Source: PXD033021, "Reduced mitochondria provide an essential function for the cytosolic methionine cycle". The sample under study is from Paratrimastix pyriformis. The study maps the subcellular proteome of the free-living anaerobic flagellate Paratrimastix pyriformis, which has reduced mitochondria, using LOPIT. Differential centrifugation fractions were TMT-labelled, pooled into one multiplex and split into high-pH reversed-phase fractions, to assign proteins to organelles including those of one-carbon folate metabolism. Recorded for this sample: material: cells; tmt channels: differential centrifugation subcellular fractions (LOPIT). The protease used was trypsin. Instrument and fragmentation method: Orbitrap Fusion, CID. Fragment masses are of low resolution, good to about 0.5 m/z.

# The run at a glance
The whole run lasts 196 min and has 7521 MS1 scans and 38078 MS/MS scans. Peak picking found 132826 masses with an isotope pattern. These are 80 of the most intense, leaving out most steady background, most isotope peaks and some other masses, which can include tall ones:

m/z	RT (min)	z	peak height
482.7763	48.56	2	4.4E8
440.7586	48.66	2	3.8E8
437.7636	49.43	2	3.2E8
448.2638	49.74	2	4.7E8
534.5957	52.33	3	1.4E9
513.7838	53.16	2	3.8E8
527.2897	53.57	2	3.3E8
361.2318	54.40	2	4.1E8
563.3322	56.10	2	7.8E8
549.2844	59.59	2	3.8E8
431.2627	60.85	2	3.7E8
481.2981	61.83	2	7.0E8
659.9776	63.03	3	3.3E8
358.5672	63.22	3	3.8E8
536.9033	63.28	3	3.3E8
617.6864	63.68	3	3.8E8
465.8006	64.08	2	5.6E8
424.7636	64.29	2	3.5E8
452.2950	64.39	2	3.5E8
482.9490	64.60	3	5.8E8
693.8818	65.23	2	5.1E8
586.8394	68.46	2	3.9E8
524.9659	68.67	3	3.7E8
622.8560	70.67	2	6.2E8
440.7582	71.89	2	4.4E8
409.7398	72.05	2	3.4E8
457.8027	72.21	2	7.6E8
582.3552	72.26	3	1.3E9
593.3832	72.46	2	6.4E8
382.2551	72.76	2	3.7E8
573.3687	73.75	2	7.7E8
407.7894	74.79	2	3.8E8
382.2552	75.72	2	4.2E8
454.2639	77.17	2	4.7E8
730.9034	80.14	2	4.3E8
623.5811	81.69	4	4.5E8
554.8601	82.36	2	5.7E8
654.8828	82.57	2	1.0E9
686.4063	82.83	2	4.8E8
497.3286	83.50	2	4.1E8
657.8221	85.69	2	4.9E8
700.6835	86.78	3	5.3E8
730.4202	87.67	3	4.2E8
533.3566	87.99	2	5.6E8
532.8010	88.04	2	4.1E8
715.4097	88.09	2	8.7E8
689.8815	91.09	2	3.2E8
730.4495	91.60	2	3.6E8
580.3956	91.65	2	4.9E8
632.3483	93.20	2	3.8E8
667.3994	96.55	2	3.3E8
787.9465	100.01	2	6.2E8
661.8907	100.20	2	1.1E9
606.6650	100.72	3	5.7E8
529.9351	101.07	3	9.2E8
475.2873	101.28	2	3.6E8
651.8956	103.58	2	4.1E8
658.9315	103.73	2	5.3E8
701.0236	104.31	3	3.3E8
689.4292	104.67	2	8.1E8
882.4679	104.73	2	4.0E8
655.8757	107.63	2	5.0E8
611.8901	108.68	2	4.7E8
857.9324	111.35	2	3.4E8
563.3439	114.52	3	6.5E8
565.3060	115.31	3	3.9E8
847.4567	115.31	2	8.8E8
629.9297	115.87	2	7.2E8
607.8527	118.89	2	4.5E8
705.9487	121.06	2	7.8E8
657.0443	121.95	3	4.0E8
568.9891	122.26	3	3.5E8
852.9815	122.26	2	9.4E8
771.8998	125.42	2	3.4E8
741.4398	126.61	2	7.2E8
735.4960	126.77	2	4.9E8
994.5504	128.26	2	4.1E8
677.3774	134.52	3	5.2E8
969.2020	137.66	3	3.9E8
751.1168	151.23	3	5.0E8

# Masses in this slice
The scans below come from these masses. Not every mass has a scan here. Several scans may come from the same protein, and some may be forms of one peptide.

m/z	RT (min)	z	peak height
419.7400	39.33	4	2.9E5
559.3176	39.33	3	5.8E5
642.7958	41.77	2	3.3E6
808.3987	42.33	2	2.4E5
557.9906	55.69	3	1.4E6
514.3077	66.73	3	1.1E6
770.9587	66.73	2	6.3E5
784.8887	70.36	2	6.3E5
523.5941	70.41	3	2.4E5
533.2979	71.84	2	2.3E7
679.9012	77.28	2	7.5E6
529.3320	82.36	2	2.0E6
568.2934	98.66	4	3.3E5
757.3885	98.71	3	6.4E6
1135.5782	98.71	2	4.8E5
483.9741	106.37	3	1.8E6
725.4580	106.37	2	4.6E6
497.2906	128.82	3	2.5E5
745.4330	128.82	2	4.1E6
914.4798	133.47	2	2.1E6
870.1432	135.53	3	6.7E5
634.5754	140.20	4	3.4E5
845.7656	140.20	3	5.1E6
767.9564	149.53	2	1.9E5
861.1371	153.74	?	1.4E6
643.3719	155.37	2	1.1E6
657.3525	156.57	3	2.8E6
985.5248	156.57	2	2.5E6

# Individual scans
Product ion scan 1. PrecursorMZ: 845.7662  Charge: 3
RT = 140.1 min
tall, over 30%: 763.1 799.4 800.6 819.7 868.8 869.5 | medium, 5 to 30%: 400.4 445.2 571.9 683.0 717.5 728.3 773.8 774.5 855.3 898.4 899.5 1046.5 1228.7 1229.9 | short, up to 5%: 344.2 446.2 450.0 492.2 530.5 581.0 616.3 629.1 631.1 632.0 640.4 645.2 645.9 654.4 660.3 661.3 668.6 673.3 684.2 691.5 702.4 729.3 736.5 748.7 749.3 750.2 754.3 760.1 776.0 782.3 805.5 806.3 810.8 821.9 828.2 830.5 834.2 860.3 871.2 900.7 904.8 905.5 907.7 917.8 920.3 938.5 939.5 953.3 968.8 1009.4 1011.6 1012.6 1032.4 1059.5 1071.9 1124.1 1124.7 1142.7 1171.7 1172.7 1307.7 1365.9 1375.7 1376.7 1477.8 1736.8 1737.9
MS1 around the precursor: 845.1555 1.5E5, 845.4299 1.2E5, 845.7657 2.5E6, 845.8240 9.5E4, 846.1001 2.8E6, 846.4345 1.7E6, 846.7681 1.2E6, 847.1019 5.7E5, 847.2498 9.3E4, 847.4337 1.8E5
Sequence: [+229.1629]-FDHVAPYTFGC[+57.0215]LVPAWGVNR
Estimated probability: 0.99
From: TLC domain (PAPYR_1922, A0ABQ8UTV7)
Ions assigned: y(4) (445.2), y(4)+i (446.2), b(2) (492.2), b(8)-18^2 (571.9), b(8)^2 (581.0), b(3) (629.1), y(5) (631.1), b(9)^2 (654.4), b(10)^2 (683.0), y(6) (702.4), b(4) (728.3), b(4)+i (729.3), b(11)^2 (763.1), y(7) or b(5) (799.4), b(12)^2 (819.7), y(15)^2 or b(13)^2 (868.8), y(8) (898.4), y(8)+i (899.5), b(15)^2 (953.3), y(9) (1011.6), y(9)+i (1012.6), y(10) (1171.7), y(10)+i (1172.7), y(11) (1228.7)

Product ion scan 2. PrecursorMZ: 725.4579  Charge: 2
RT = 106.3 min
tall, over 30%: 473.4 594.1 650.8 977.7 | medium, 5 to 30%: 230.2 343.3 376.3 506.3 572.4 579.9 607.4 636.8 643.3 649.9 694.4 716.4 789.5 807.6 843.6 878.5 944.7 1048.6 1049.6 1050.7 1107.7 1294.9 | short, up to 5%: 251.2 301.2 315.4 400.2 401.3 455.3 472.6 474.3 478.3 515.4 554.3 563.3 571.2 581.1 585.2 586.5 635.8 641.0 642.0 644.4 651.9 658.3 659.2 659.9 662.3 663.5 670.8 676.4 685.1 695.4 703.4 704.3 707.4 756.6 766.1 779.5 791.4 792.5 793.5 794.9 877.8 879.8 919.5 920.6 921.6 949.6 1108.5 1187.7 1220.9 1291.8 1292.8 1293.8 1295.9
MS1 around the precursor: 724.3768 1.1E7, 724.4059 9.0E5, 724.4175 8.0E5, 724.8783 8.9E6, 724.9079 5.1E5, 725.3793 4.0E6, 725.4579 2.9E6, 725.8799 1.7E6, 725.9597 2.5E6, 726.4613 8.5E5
Sequence: [+229.1629]-LYTSIAVPK[+229.1629]
Estimated probability: 0.99
From: Eukaryotic translation initiation factor 3 subunit L (PAPYR_6321, A0ABQ8UFM6)
Ions assigned: a(1) (315.4), b(1) (343.3), y(1) (376.3), y(2) (473.4), y(2)+i (474.3), b(2) (506.3), y(3) (572.4), b(3) (607.4), y(4) (643.3), y(4)+i (644.4), b(4)-18 (676.4), b(4) (694.4), b(4)+i (695.4), precursor-18^2 (716.4), y(5) (756.6), b(5)-18 (789.5), b(5) (807.6), y(6) (843.6), b(6) (878.5), y(7) (944.7), a(7) (949.6), b(7) (977.7), y(8) (1107.7), y(8)+i (1108.5)

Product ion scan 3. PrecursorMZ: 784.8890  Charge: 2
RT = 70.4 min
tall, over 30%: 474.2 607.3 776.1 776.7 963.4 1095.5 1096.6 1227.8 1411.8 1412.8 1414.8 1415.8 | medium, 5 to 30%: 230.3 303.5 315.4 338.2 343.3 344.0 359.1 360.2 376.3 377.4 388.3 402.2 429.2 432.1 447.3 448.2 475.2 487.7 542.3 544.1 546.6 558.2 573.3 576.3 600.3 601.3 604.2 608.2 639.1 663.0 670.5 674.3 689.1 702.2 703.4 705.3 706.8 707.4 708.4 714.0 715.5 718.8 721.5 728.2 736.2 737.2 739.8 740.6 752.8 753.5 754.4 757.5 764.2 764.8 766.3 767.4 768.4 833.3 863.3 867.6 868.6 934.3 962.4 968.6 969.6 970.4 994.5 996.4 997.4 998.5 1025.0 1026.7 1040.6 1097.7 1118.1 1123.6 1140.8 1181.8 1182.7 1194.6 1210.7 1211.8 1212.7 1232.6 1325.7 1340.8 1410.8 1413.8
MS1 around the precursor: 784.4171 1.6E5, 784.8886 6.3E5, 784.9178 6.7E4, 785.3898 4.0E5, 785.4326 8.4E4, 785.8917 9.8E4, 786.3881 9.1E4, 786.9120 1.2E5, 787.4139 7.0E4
Sequence: [+229.1629]-EDVEMEC[+57.0215]AK[+229.1629]
Estimated probability: 0.99
From: RNA-binding protein 39 (PAPYR_8472, A0ABQ8UD27)
Ions assigned: b(1) (359.1), y(1) (376.3), y(1)+i (377.4), y(2)-18 (429.2), y(2) (447.3), b(2) (474.2), b(2)+i (475.2), b(3) (573.3), y(3) (607.3), a(4) (674.3), b(4) (702.2), y(4) (736.2), y(4)+i (737.2), precursor-18^2 (776.1), precursor-17^2 (776.7), b(5) (833.3), b(6) (962.4), y(6) (996.4), y(7) (1095.5)

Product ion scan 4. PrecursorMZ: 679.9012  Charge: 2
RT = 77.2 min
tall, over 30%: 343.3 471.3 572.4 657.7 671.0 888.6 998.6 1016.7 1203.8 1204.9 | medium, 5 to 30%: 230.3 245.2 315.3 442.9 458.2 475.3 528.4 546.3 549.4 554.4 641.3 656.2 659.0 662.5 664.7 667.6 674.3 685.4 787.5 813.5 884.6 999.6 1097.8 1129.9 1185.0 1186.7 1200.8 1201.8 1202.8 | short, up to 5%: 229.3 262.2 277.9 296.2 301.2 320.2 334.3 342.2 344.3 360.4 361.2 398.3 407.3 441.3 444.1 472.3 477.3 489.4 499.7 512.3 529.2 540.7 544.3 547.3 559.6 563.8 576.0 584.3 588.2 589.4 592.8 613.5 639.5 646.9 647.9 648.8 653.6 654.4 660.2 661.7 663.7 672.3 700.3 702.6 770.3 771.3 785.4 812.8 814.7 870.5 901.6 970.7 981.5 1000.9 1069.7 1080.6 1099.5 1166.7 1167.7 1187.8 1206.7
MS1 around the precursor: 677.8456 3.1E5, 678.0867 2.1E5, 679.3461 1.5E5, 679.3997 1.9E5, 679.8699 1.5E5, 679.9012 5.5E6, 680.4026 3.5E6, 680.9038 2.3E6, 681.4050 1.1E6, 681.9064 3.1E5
Sequence: [+229.1629]-LQTLQANVSR
Estimated probability: 0.99
From: Eukaryotic translation initiation factor 3 subunit L (PAPYR_6321, A0ABQ8UFM6)
Ions assigned: y(2)-17 (245.2), y(2) (262.2), a(1) (315.3), b(1) (343.3), y(3) (361.2), y(4)-17 (458.2), b(2) (471.3), b(2)+i (472.3), y(4) (475.3), y(5)-18 (528.4), y(5)-18+i (529.2), y(5) (546.3), y(5)+i (547.3), b(3)-18 (554.4), b(3) (572.4), b(4)-18 (667.6), precursor-18^2 (671.0), y(6) (674.3), b(4) (685.4), y(7) (787.5), b(5) (813.5), b(5)+i (814.7), y(8)-18 (870.5), b(6) (884.6), y(8) (888.6), b(7) (998.6), b(7)+i (999.6), y(9) (1016.7), a(8) (1069.7), b(8) (1097.8), b(9)-18 (1166.7)

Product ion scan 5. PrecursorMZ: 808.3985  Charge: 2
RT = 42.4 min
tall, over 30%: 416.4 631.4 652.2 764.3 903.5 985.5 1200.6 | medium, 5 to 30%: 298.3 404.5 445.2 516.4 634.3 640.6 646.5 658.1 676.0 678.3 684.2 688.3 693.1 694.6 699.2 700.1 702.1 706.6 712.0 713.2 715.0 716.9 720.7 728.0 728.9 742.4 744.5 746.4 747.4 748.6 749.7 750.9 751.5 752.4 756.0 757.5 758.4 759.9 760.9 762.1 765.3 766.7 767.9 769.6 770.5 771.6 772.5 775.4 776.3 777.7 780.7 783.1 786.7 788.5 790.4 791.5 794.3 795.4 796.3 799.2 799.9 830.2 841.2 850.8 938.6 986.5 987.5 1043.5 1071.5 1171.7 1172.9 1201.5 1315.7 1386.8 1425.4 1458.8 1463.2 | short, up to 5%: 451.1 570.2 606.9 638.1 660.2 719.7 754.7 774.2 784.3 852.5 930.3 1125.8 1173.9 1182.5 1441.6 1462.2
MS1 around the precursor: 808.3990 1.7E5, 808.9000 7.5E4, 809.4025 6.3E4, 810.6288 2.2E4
Sequence: [+229.1629]-AGSADGSGAPAEPGSR
Estimated probability: 0.99
From: Uncharacterized protein (PAPYR_464, A0ABQ8UXL2)
Ions assigned: y(4) (416.4), b(3) (445.2), b(4) (516.4), b(5) (631.4), a(7) (747.4), b(7)-18 (757.5), b(7)-17 (758.4), b(7) (775.4), b(9) (903.5), y(11) (985.5), y(11)+i (986.5), b(11) (1071.5), y(13) (1171.7), y(13)+i (1172.9), b(12) (1200.6), b(12)+i (1201.5), y(15) (1315.7), b(15) (1441.6)

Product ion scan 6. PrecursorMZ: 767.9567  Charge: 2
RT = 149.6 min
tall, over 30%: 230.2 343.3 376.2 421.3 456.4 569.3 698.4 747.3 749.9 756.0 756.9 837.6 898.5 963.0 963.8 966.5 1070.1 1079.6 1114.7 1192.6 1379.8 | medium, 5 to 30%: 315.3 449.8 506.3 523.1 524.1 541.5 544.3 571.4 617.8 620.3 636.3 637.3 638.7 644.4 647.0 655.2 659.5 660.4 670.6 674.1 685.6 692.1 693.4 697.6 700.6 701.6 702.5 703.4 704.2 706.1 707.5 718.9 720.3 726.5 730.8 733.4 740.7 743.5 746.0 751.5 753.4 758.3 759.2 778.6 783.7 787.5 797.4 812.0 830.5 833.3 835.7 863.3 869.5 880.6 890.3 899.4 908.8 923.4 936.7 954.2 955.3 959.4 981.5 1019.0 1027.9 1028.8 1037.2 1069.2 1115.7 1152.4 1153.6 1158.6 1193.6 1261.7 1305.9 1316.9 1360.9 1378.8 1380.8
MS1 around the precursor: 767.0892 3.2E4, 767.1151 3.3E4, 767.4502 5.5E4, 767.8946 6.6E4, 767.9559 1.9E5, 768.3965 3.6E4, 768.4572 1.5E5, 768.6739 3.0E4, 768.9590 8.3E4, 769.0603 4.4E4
Sequence: [+229.1629]-LLLEVTTDFVR
Estimated probability: 0.99
From: Uncharacterized protein (PAPYR_921, A0ABQ8UT47)
Ions assigned: a(1) (315.3), b(1) (343.3), y(3) (421.3), b(2) (456.4), a(3) (541.5), b(3) (569.3), y(5)-17 (620.3), y(5) (637.3), b(4) (698.4), precursor-18^2 (759.2), y(7) (837.6), b(6)-18 (880.6), b(6) (898.5), b(6)+i (899.4), y(8) (966.5), y(9) (1079.6), b(8) (1114.7), b(8)+i (1115.7), y(10) (1192.6), y(10)+i (1193.6), b(9) (1261.7), b(10) (1360.9)

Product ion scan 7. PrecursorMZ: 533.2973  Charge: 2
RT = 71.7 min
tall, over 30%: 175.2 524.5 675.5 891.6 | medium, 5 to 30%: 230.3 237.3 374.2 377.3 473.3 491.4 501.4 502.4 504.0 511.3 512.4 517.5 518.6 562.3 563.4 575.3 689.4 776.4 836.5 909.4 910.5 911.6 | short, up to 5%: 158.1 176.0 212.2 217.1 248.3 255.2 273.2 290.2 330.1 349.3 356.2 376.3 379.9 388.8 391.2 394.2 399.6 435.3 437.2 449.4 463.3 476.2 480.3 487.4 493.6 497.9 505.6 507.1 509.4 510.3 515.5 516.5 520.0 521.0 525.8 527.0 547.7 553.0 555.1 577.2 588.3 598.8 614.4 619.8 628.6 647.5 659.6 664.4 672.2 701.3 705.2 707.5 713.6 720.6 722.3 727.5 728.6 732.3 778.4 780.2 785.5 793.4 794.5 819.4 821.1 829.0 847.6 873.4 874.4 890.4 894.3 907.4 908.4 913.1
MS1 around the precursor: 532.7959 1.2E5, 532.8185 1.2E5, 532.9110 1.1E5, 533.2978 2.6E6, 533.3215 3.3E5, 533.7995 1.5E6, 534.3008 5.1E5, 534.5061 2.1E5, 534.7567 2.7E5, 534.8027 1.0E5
Sequence: [+229.1629]-FNAITDR
Estimated probability: 0.90
From: Eukaryotic translation initiation factor 3 subunit L (PAPYR_6321, A0ABQ8UFM6)
Ions assigned: y(1)-17 (158.1), y(1) (175.2), y(2)-17 (273.2), a(1) (349.3), y(3)-17 (374.2), b(1) (377.3), y(3) (391.2), b(2)-18 (473.3), b(2) (491.4), precursor-18^2 (524.5), b(3) (562.3), y(5) (575.3), a(4) (647.5), b(4) (675.5), y(6) (689.4), b(5) (776.4), b(6)-18 (873.4), b(6) (891.6)

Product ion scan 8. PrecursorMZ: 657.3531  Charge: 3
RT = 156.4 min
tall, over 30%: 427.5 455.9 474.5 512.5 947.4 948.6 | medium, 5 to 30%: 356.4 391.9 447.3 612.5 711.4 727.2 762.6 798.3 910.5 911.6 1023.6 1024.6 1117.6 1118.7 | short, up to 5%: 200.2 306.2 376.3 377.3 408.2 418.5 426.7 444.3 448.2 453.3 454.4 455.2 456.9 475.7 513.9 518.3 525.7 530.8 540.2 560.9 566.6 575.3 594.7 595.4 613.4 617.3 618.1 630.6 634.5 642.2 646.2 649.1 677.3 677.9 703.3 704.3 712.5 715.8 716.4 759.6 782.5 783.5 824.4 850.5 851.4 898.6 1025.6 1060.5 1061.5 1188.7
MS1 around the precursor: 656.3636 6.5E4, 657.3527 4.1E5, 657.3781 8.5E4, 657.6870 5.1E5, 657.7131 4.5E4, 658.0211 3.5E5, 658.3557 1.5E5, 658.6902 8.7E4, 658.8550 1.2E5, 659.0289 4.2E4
Sequence: [+229.1629]-VDPAVAAGLPFYSFMR
Estimated probability: 0.99
From: TLC domain (PAPYR_1922, A0ABQ8UTV7)
Ions assigned: b(5)^2 (356.4), b(6)^2 (391.9), b(7)^2 (427.5), y(3) (453.3), b(8)^2 (455.9), y(7)^2 (474.5), b(9)^2 (512.5), y(8)^2 (530.8), y(4) (540.2), b(4) (612.5), b(4)+i (613.4), b(11)^2 (634.5), y(5) (703.3), b(5) (711.4), b(5)+i (712.5), b(13)^2 (759.6), b(6) (782.5), b(6)+i (783.5), b(8) (910.5), y(7) (947.4), b(9) (1023.6), b(9)+i (1024.6), y(8) (1060.5), y(9) (1117.6)

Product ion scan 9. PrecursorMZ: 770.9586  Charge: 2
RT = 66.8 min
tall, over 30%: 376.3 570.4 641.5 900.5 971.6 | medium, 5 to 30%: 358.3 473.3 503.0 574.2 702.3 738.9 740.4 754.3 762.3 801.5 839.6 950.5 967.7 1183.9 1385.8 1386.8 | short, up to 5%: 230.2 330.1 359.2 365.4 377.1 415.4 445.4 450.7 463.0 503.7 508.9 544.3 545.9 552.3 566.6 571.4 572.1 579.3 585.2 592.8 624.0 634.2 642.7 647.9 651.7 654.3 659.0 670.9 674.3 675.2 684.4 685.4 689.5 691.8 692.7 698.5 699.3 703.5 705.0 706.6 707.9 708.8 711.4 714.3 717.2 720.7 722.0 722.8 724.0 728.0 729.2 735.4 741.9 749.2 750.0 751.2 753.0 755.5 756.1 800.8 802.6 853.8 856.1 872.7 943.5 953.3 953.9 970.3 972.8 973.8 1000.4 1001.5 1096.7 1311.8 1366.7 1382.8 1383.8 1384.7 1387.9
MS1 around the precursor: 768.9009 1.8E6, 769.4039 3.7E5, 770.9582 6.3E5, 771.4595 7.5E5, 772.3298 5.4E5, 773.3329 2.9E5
Sequence: [+229.1629]-QSEQVVAPPK[+229.1629]
Estimated probability: 0.99
From: F-box domain-containing protein (PAPYR_3917, A0ABQ8UKX6)
Ions assigned: y(1) (376.3), y(1)+i (377.1), b(2) (445.4), y(2) (473.3), y(3)-18 (552.3), y(3) (570.4), y(3)+i (571.4), b(3) (574.2), y(4) (641.5), b(4) (702.3), b(4)+i (703.5), y(5) (740.4), precursor-18^2 (762.3), b(5) (801.5), b(5)+i (802.6), y(6) (839.6), b(6) (900.5), y(7) (967.7), b(7) (971.6), b(7)+i (972.8), y(8) (1096.7)

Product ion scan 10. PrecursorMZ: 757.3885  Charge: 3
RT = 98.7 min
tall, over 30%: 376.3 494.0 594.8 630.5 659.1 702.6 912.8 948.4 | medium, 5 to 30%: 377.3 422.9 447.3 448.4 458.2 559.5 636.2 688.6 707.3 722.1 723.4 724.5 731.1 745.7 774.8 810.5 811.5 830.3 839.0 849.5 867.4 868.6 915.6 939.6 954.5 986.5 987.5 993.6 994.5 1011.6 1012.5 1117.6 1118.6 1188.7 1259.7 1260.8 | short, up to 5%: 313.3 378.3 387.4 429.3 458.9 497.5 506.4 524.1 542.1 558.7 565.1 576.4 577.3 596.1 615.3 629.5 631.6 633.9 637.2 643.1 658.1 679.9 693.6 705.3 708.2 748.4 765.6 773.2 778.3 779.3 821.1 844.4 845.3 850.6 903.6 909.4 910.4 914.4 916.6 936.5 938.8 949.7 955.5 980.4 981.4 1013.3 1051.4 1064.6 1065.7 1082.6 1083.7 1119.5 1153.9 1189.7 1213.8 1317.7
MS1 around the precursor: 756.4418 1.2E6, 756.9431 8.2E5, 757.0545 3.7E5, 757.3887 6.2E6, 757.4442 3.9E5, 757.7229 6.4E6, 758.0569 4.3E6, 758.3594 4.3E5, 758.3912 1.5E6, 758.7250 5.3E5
Sequence: [+229.1629]-AQADSAAAAMAAGSGSEFAK[+229.1629]
Estimated probability: 0.99
From: FACT complex subunit SSRP1 (PAPYR_2412, A0ABQ8UTF3)
Ions assigned: y(1) (376.3), y(1)+i (377.3), y(2) (447.3), y(2)+i (448.4), b(9)^2 (494.0), b(10)^2 (559.5), y(3)-18 (576.4), b(11)^2 (594.8), b(12)^2 (630.5), b(13)^2 (659.1), b(14)^2 (702.6), b(15)-18^2 (722.1), y(4) (723.4), y(4)+i (724.5), b(16)^2 (774.8), y(5) (810.5), y(5)+i (811.5), b(17)^2 (839.0), b(7) (844.4), b(7)+i (845.3), y(6)-18 (849.5), y(6)-18+i (850.6), y(6) (867.4), y(6)+i (868.6), b(18)^2 (912.8), b(8) (915.6), b(8)+i (916.6), y(7)-18 (936.5), b(19)^2 (948.4), y(7) (954.5), y(7)+i (955.5), b(9) (986.5), b(9)+i (987.5), y(8)-18 (993.6), y(8) (1011.6), y(8)+i (1012.5), y(9) (1082.6), y(9)+i (1083.7), b(10) (1117.6), b(10)+i (1118.6), b(11) (1188.7), b(11)+i (1189.7), b(12) (1259.7)

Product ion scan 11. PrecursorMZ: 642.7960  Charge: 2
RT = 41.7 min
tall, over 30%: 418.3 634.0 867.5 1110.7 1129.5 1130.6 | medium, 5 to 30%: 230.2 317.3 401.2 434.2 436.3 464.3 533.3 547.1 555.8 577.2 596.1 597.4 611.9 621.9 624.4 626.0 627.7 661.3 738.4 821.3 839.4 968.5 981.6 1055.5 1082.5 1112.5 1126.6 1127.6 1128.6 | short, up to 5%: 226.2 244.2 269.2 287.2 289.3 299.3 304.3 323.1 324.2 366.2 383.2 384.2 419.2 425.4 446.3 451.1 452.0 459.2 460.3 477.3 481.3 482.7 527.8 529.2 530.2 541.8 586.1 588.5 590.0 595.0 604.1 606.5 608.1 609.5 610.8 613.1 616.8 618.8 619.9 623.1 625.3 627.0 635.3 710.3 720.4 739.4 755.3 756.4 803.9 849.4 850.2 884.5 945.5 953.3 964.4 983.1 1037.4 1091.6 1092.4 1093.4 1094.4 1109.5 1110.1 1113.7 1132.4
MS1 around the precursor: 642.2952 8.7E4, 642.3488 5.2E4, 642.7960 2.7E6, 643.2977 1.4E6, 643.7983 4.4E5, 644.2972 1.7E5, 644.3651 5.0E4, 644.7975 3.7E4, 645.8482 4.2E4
Sequence: [+229.1629]-SFC[+57.0215]NENER
Estimated probability: 0.99
From: FACT complex subunit SSRP1 (PAPYR_2412, A0ABQ8UTF3)
Ions assigned: y(2)-17 (287.2), a(1) (289.3), y(2) (304.3), b(1) (317.3), y(3)-17 (401.2), y(3) (418.3), y(3)+i (419.2), a(2) (436.3), b(2)-18 (446.3), b(2) (464.3), b(3) (624.4), b(3)+i (625.3), precursor-18^2 (634.0), y(5) (661.3), b(4) (738.4), b(4)+i (739.4), y(6) (821.3), b(5) (867.5), b(6)-17 (964.4), y(7) (968.5), b(6) (981.6), a(7) (1082.5), b(7)-18 (1092.4), b(7)-17 (1093.4), b(7)-17+i (1094.4), b(7) (1110.7)

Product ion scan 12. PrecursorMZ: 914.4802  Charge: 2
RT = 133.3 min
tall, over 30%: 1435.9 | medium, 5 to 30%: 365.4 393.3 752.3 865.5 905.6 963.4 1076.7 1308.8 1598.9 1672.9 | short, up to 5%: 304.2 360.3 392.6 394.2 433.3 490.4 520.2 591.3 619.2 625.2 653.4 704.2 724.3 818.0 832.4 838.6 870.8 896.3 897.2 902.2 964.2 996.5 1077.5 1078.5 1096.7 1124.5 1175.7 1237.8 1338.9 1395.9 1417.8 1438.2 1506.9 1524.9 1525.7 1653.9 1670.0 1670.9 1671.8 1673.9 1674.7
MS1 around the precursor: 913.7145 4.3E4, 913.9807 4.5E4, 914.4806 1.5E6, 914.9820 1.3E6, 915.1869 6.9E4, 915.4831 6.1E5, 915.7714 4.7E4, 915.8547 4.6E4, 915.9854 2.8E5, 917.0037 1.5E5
Sequence: [+229.1629]-YPYVIMQLASEER
Estimated probability: 0.99
From: FACT complex subunit SSRP1 (PAPYR_2412, A0ABQ8UTF3)
Ions assigned: y(2) (304.2), a(1) (365.4), b(1) (393.3), b(1)+i (394.2), y(3) (433.3), y(5) (591.3), b(3) (653.4), y(6) (704.2), b(4) (752.3), y(7) (832.4), b(5) (865.5), precursor-18^2 (905.6), y(8) (963.4), y(8)+i (964.2), b(6) (996.5), y(9) (1076.7), y(9)+i (1077.5), b(7) (1124.5), y(10) (1175.7), b(8) (1237.8), b(9) (1308.8), y(11) (1338.9), b(10) (1395.9), y(12) (1435.9), b(11)-18 (1506.9), b(11) (1524.9), b(11)+i (1525.7), b(12) (1653.9)

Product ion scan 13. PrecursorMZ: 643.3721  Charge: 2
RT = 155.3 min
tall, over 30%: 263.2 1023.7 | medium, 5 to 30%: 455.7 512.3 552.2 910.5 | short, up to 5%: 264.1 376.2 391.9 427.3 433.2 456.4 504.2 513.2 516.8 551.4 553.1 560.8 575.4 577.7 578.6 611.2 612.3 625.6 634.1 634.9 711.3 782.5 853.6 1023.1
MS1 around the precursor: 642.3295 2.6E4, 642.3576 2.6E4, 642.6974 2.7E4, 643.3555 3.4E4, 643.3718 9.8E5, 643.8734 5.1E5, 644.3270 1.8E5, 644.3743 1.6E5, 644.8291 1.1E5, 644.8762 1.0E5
Compared with scan 8, the neutral mass is about 684.31 Da lighter. Shared peaks include scan 8's b(5), b(6), b(8) and b(9). Moved by the same mass: that scan's y(7) to 263.2 (y(2) here), y(8) to 376.2 (y(3) here), y(9) to 433.2 (y(4) here).
Sequence: [+229.1629]-VDPAVAAGLPF
Estimated probability: 0.99
From: TLC domain (PAPYR_1922, A0ABQ8UTV7)
Ions assigned: y(2) (263.2), y(3) (376.2), y(4) (433.2), y(5) (504.2), y(6) (575.4), b(5) (711.3), b(6) (782.5), b(7) (853.6), b(8) (910.5), b(9) (1023.7)

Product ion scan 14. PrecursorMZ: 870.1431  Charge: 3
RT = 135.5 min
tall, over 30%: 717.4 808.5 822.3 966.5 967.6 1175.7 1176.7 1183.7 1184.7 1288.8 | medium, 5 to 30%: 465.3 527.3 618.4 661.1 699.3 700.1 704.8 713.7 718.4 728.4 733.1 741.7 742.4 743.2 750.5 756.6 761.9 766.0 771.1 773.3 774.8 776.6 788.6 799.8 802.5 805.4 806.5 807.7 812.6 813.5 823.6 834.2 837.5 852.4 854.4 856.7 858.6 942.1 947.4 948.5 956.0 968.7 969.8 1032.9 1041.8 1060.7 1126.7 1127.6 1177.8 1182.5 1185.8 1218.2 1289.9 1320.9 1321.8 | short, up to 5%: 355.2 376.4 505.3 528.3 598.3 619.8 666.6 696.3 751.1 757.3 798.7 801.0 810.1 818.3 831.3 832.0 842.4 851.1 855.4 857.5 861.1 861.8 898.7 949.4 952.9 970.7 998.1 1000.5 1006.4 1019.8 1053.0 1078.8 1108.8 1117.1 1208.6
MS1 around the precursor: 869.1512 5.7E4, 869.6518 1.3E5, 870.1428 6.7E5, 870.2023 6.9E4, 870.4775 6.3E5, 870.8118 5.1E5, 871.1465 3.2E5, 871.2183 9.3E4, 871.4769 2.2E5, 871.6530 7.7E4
Sequence: [+229.1629]-FQLVTELDLHGC[+57.0215]PGLTAPAIAR
Estimated probability: 0.99
From: F-box domain-containing protein (PAPYR_3917, A0ABQ8UKX6)
Ions assigned: b(2) (505.3), y(5) (527.3), y(6) (598.3), b(3) (618.4), y(13)^2 (661.1), y(7) (699.3), b(10)^2 (713.7), b(4) or y(14)^2 (717.4), b(11)^2 (741.7), y(15)-18^2 (766.0), y(8) (812.6), b(12)^2 (822.3), b(15)^2 (956.0), y(10) (966.5), b(17)^2 (1041.8), b(7) (1060.7), y(11) (1126.7), y(11)+i (1127.6), b(8) (1175.7), b(8)+i (1176.7), y(12) (1183.7), y(12)+i (1184.7), b(9) (1288.8), b(9)+i (1289.9), y(13) (1320.9), y(13)+i (1321.8)

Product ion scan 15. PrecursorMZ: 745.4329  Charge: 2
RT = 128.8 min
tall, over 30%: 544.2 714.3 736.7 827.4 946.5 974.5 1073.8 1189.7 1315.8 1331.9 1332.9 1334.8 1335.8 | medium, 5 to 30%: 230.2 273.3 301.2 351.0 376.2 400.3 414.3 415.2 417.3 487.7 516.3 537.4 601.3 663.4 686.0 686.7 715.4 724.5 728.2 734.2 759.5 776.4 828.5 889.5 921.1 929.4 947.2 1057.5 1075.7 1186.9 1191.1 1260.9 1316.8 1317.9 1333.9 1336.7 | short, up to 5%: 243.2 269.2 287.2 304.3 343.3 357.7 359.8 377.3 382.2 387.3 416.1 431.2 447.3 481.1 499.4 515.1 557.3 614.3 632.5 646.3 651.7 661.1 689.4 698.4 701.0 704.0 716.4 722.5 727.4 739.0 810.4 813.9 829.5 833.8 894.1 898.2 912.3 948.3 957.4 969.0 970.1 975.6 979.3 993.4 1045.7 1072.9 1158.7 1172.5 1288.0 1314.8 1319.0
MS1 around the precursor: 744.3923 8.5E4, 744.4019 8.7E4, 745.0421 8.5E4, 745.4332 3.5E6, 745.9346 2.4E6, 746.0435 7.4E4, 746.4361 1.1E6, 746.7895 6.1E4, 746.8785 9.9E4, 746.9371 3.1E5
Sequence: [+229.1629]-ANEGLLFVLER
Estimated probability: 0.99
From: FACT complex subunit SSRP1 (PAPYR_2412, A0ABQ8UTF3)
Ions assigned: a(1) (273.3), b(1) (301.2), y(2) (304.3), a(2) (387.3), y(3)-17 (400.3), b(2) (415.2), b(2)+i (416.1), y(3) (417.3), y(4)-17 (499.4), y(4) or a(3) (516.3), b(3) (544.2), b(4) (601.3), y(5)-17 (646.3), y(5) (663.4), b(5) (714.3), b(5)+i (715.4), precursor-18^2 (736.7), y(6)-17 (759.5), y(6) (776.4), b(6)-17 (810.4), b(6) (827.4), b(6)+i (828.5), y(7) (889.5), y(8) (946.5), b(7)-17 (957.4), b(7) (974.5), b(7)+i (975.6), b(8) (1073.8), y(9) (1075.7), b(9) (1186.9), y(10) (1189.7), b(10) (1315.8), b(10)+i (1316.8)

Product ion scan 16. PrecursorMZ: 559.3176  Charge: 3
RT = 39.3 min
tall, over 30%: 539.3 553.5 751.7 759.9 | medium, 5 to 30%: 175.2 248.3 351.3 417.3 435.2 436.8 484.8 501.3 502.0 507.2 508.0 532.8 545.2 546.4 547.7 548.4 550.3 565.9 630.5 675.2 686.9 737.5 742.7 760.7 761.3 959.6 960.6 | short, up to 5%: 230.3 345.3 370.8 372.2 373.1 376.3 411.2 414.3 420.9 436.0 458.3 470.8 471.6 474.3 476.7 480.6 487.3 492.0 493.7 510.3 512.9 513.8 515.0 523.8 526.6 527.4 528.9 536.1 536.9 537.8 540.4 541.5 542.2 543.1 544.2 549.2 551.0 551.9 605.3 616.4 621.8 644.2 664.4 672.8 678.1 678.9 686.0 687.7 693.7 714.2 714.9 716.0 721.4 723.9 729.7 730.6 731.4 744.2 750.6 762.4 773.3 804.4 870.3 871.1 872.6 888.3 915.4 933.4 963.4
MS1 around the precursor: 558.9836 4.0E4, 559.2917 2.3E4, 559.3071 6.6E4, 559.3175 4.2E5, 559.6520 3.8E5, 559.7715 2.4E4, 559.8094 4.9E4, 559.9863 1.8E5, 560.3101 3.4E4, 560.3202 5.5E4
Sequence: [+229.1629]-K[+229.1629]REEEELER
Estimated probability: 0.99
From: RNA-binding protein 39 (PAPYR_8472, A0ABQ8UD27)
Ions assigned: y(1) (175.2), y(3) (417.3), b(4)^2 or b(8)^3 (501.3), y(8)^2 (545.2), y(4) (546.4), precursor-18^3 (553.5), b(6)^2 (630.5), b(7)^2 (686.9), b(8)-18^2 (742.7), b(8)^2 (751.7), y(6) (804.4), b(3) (872.6)

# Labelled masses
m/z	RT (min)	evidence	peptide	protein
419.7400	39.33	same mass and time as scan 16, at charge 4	[+229.1629]-K[+229.1629]REEEELER	RNA-binding protein 39 (A0ABQ8UD27)
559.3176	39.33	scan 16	[+229.1629]-K[+229.1629]REEEELER	RNA-binding protein 39 (A0ABQ8UD27)
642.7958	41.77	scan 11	[+229.1629]-SFC[+57.0215]NENER	FACT complex subunit SSRP1 (A0ABQ8UTF3)
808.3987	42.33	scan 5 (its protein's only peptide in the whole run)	[+229.1629]-AGSADGSGAPAEPGSR	Uncharacterized protein (A0ABQ8UXL2) (rests on one peptide)
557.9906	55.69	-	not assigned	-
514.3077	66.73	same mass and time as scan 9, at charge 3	[+229.1629]-QSEQVVAPPK[+229.1629]	F-box domain-containing protein (A0ABQ8UKX6)
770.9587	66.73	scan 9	[+229.1629]-QSEQVVAPPK[+229.1629]	F-box domain-containing protein (A0ABQ8UKX6)
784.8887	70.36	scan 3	[+229.1629]-EDVEMEC[+57.0215]AK[+229.1629]	RNA-binding protein 39 (A0ABQ8UD27)
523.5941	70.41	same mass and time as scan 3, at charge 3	[+229.1629]-EDVEMEC[+57.0215]AK[+229.1629]	RNA-binding protein 39 (A0ABQ8UD27)
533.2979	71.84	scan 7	[+229.1629]-FNAITDR	Eukaryotic translation initiation factor 3 subunit L (A0ABQ8UFM6)
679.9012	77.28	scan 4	[+229.1629]-LQTLQANVSR	Eukaryotic translation initiation factor 3 subunit L (A0ABQ8UFM6)
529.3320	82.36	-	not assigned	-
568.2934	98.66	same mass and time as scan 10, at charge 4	[+229.1629]-AQADSAAAAMAAGSGSEFAK[+229.1629]	FACT complex subunit SSRP1 (A0ABQ8UTF3)
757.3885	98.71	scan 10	[+229.1629]-AQADSAAAAMAAGSGSEFAK[+229.1629]	FACT complex subunit SSRP1 (A0ABQ8UTF3)
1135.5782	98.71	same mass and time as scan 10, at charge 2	[+229.1629]-AQADSAAAAMAAGSGSEFAK[+229.1629]	FACT complex subunit SSRP1 (A0ABQ8UTF3)
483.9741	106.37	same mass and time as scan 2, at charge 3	[+229.1629]-LYTSIAVPK[+229.1629]	Eukaryotic translation initiation factor 3 subunit L (A0ABQ8UFM6)
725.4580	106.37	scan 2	[+229.1629]-LYTSIAVPK[+229.1629]	Eukaryotic translation initiation factor 3 subunit L (A0ABQ8UFM6)
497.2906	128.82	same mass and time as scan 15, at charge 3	[+229.1629]-ANEGLLFVLER	FACT complex subunit SSRP1 (A0ABQ8UTF3)
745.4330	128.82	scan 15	[+229.1629]-ANEGLLFVLER	FACT complex subunit SSRP1 (A0ABQ8UTF3)
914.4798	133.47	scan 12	[+229.1629]-YPYVIMQLASEER	FACT complex subunit SSRP1 (A0ABQ8UTF3)
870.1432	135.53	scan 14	[+229.1629]-FQLVTELDLHGC[+57.0215]PGLTAPAIAR	F-box domain-containing protein (A0ABQ8UKX6)
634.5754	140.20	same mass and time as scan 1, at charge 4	[+229.1629]-FDHVAPYTFGC[+57.0215]LVPAWGVNR	TLC domain (A0ABQ8UTV7)
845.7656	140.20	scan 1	[+229.1629]-FDHVAPYTFGC[+57.0215]LVPAWGVNR	TLC domain (A0ABQ8UTV7)
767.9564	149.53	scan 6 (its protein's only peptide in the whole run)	[+229.1629]-LLLEVTTDFVR	Uncharacterized protein (A0ABQ8UT47) (rests on one peptide)
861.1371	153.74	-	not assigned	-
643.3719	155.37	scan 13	[+229.1629]-VDPAVAAGLPF	TLC domain (A0ABQ8UTV7)
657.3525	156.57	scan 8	[+229.1629]-VDPAVAAGLPFYSFMR	TLC domain (A0ABQ8UTV7)
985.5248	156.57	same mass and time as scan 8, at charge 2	[+229.1629]-VDPAVAAGLPFYSFMR	TLC domain (A0ABQ8UTV7)

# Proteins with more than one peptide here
- Scans 1, 8 and 13: 3 peptides of TLC domain (PAPYR_1922, A0ABQ8UTV7). These scans cover residues 176-195 and 210-225 of its 276 residues.
- Scans 2, 4 and 7: 3 peptides of Eukaryotic translation initiation factor 3 subunit L (PAPYR_6321, A0ABQ8UFM6). These scans cover residues 52-58, 410-418 and 496-505 of its 535 residues.
- Scans 3 and 16: 2 peptides of RNA-binding protein 39 (PAPYR_8472, A0ABQ8UD27). These scans cover residues 530-538 and 909-917 of its 974 residues.
- Scans 9 and 14: 2 peptides of F-box domain-containing protein (PAPYR_3917, A0ABQ8UKX6). These scans cover residues 53-62 and 213-234 of its 712 residues.
- Scans 10, 11, 12 and 15: 4 peptides of FACT complex subunit SSRP1 (PAPYR_2412, A0ABQ8UTF3). These scans cover residues 318-330, 377-384, 397-407 and 551-570 of its 668 residues.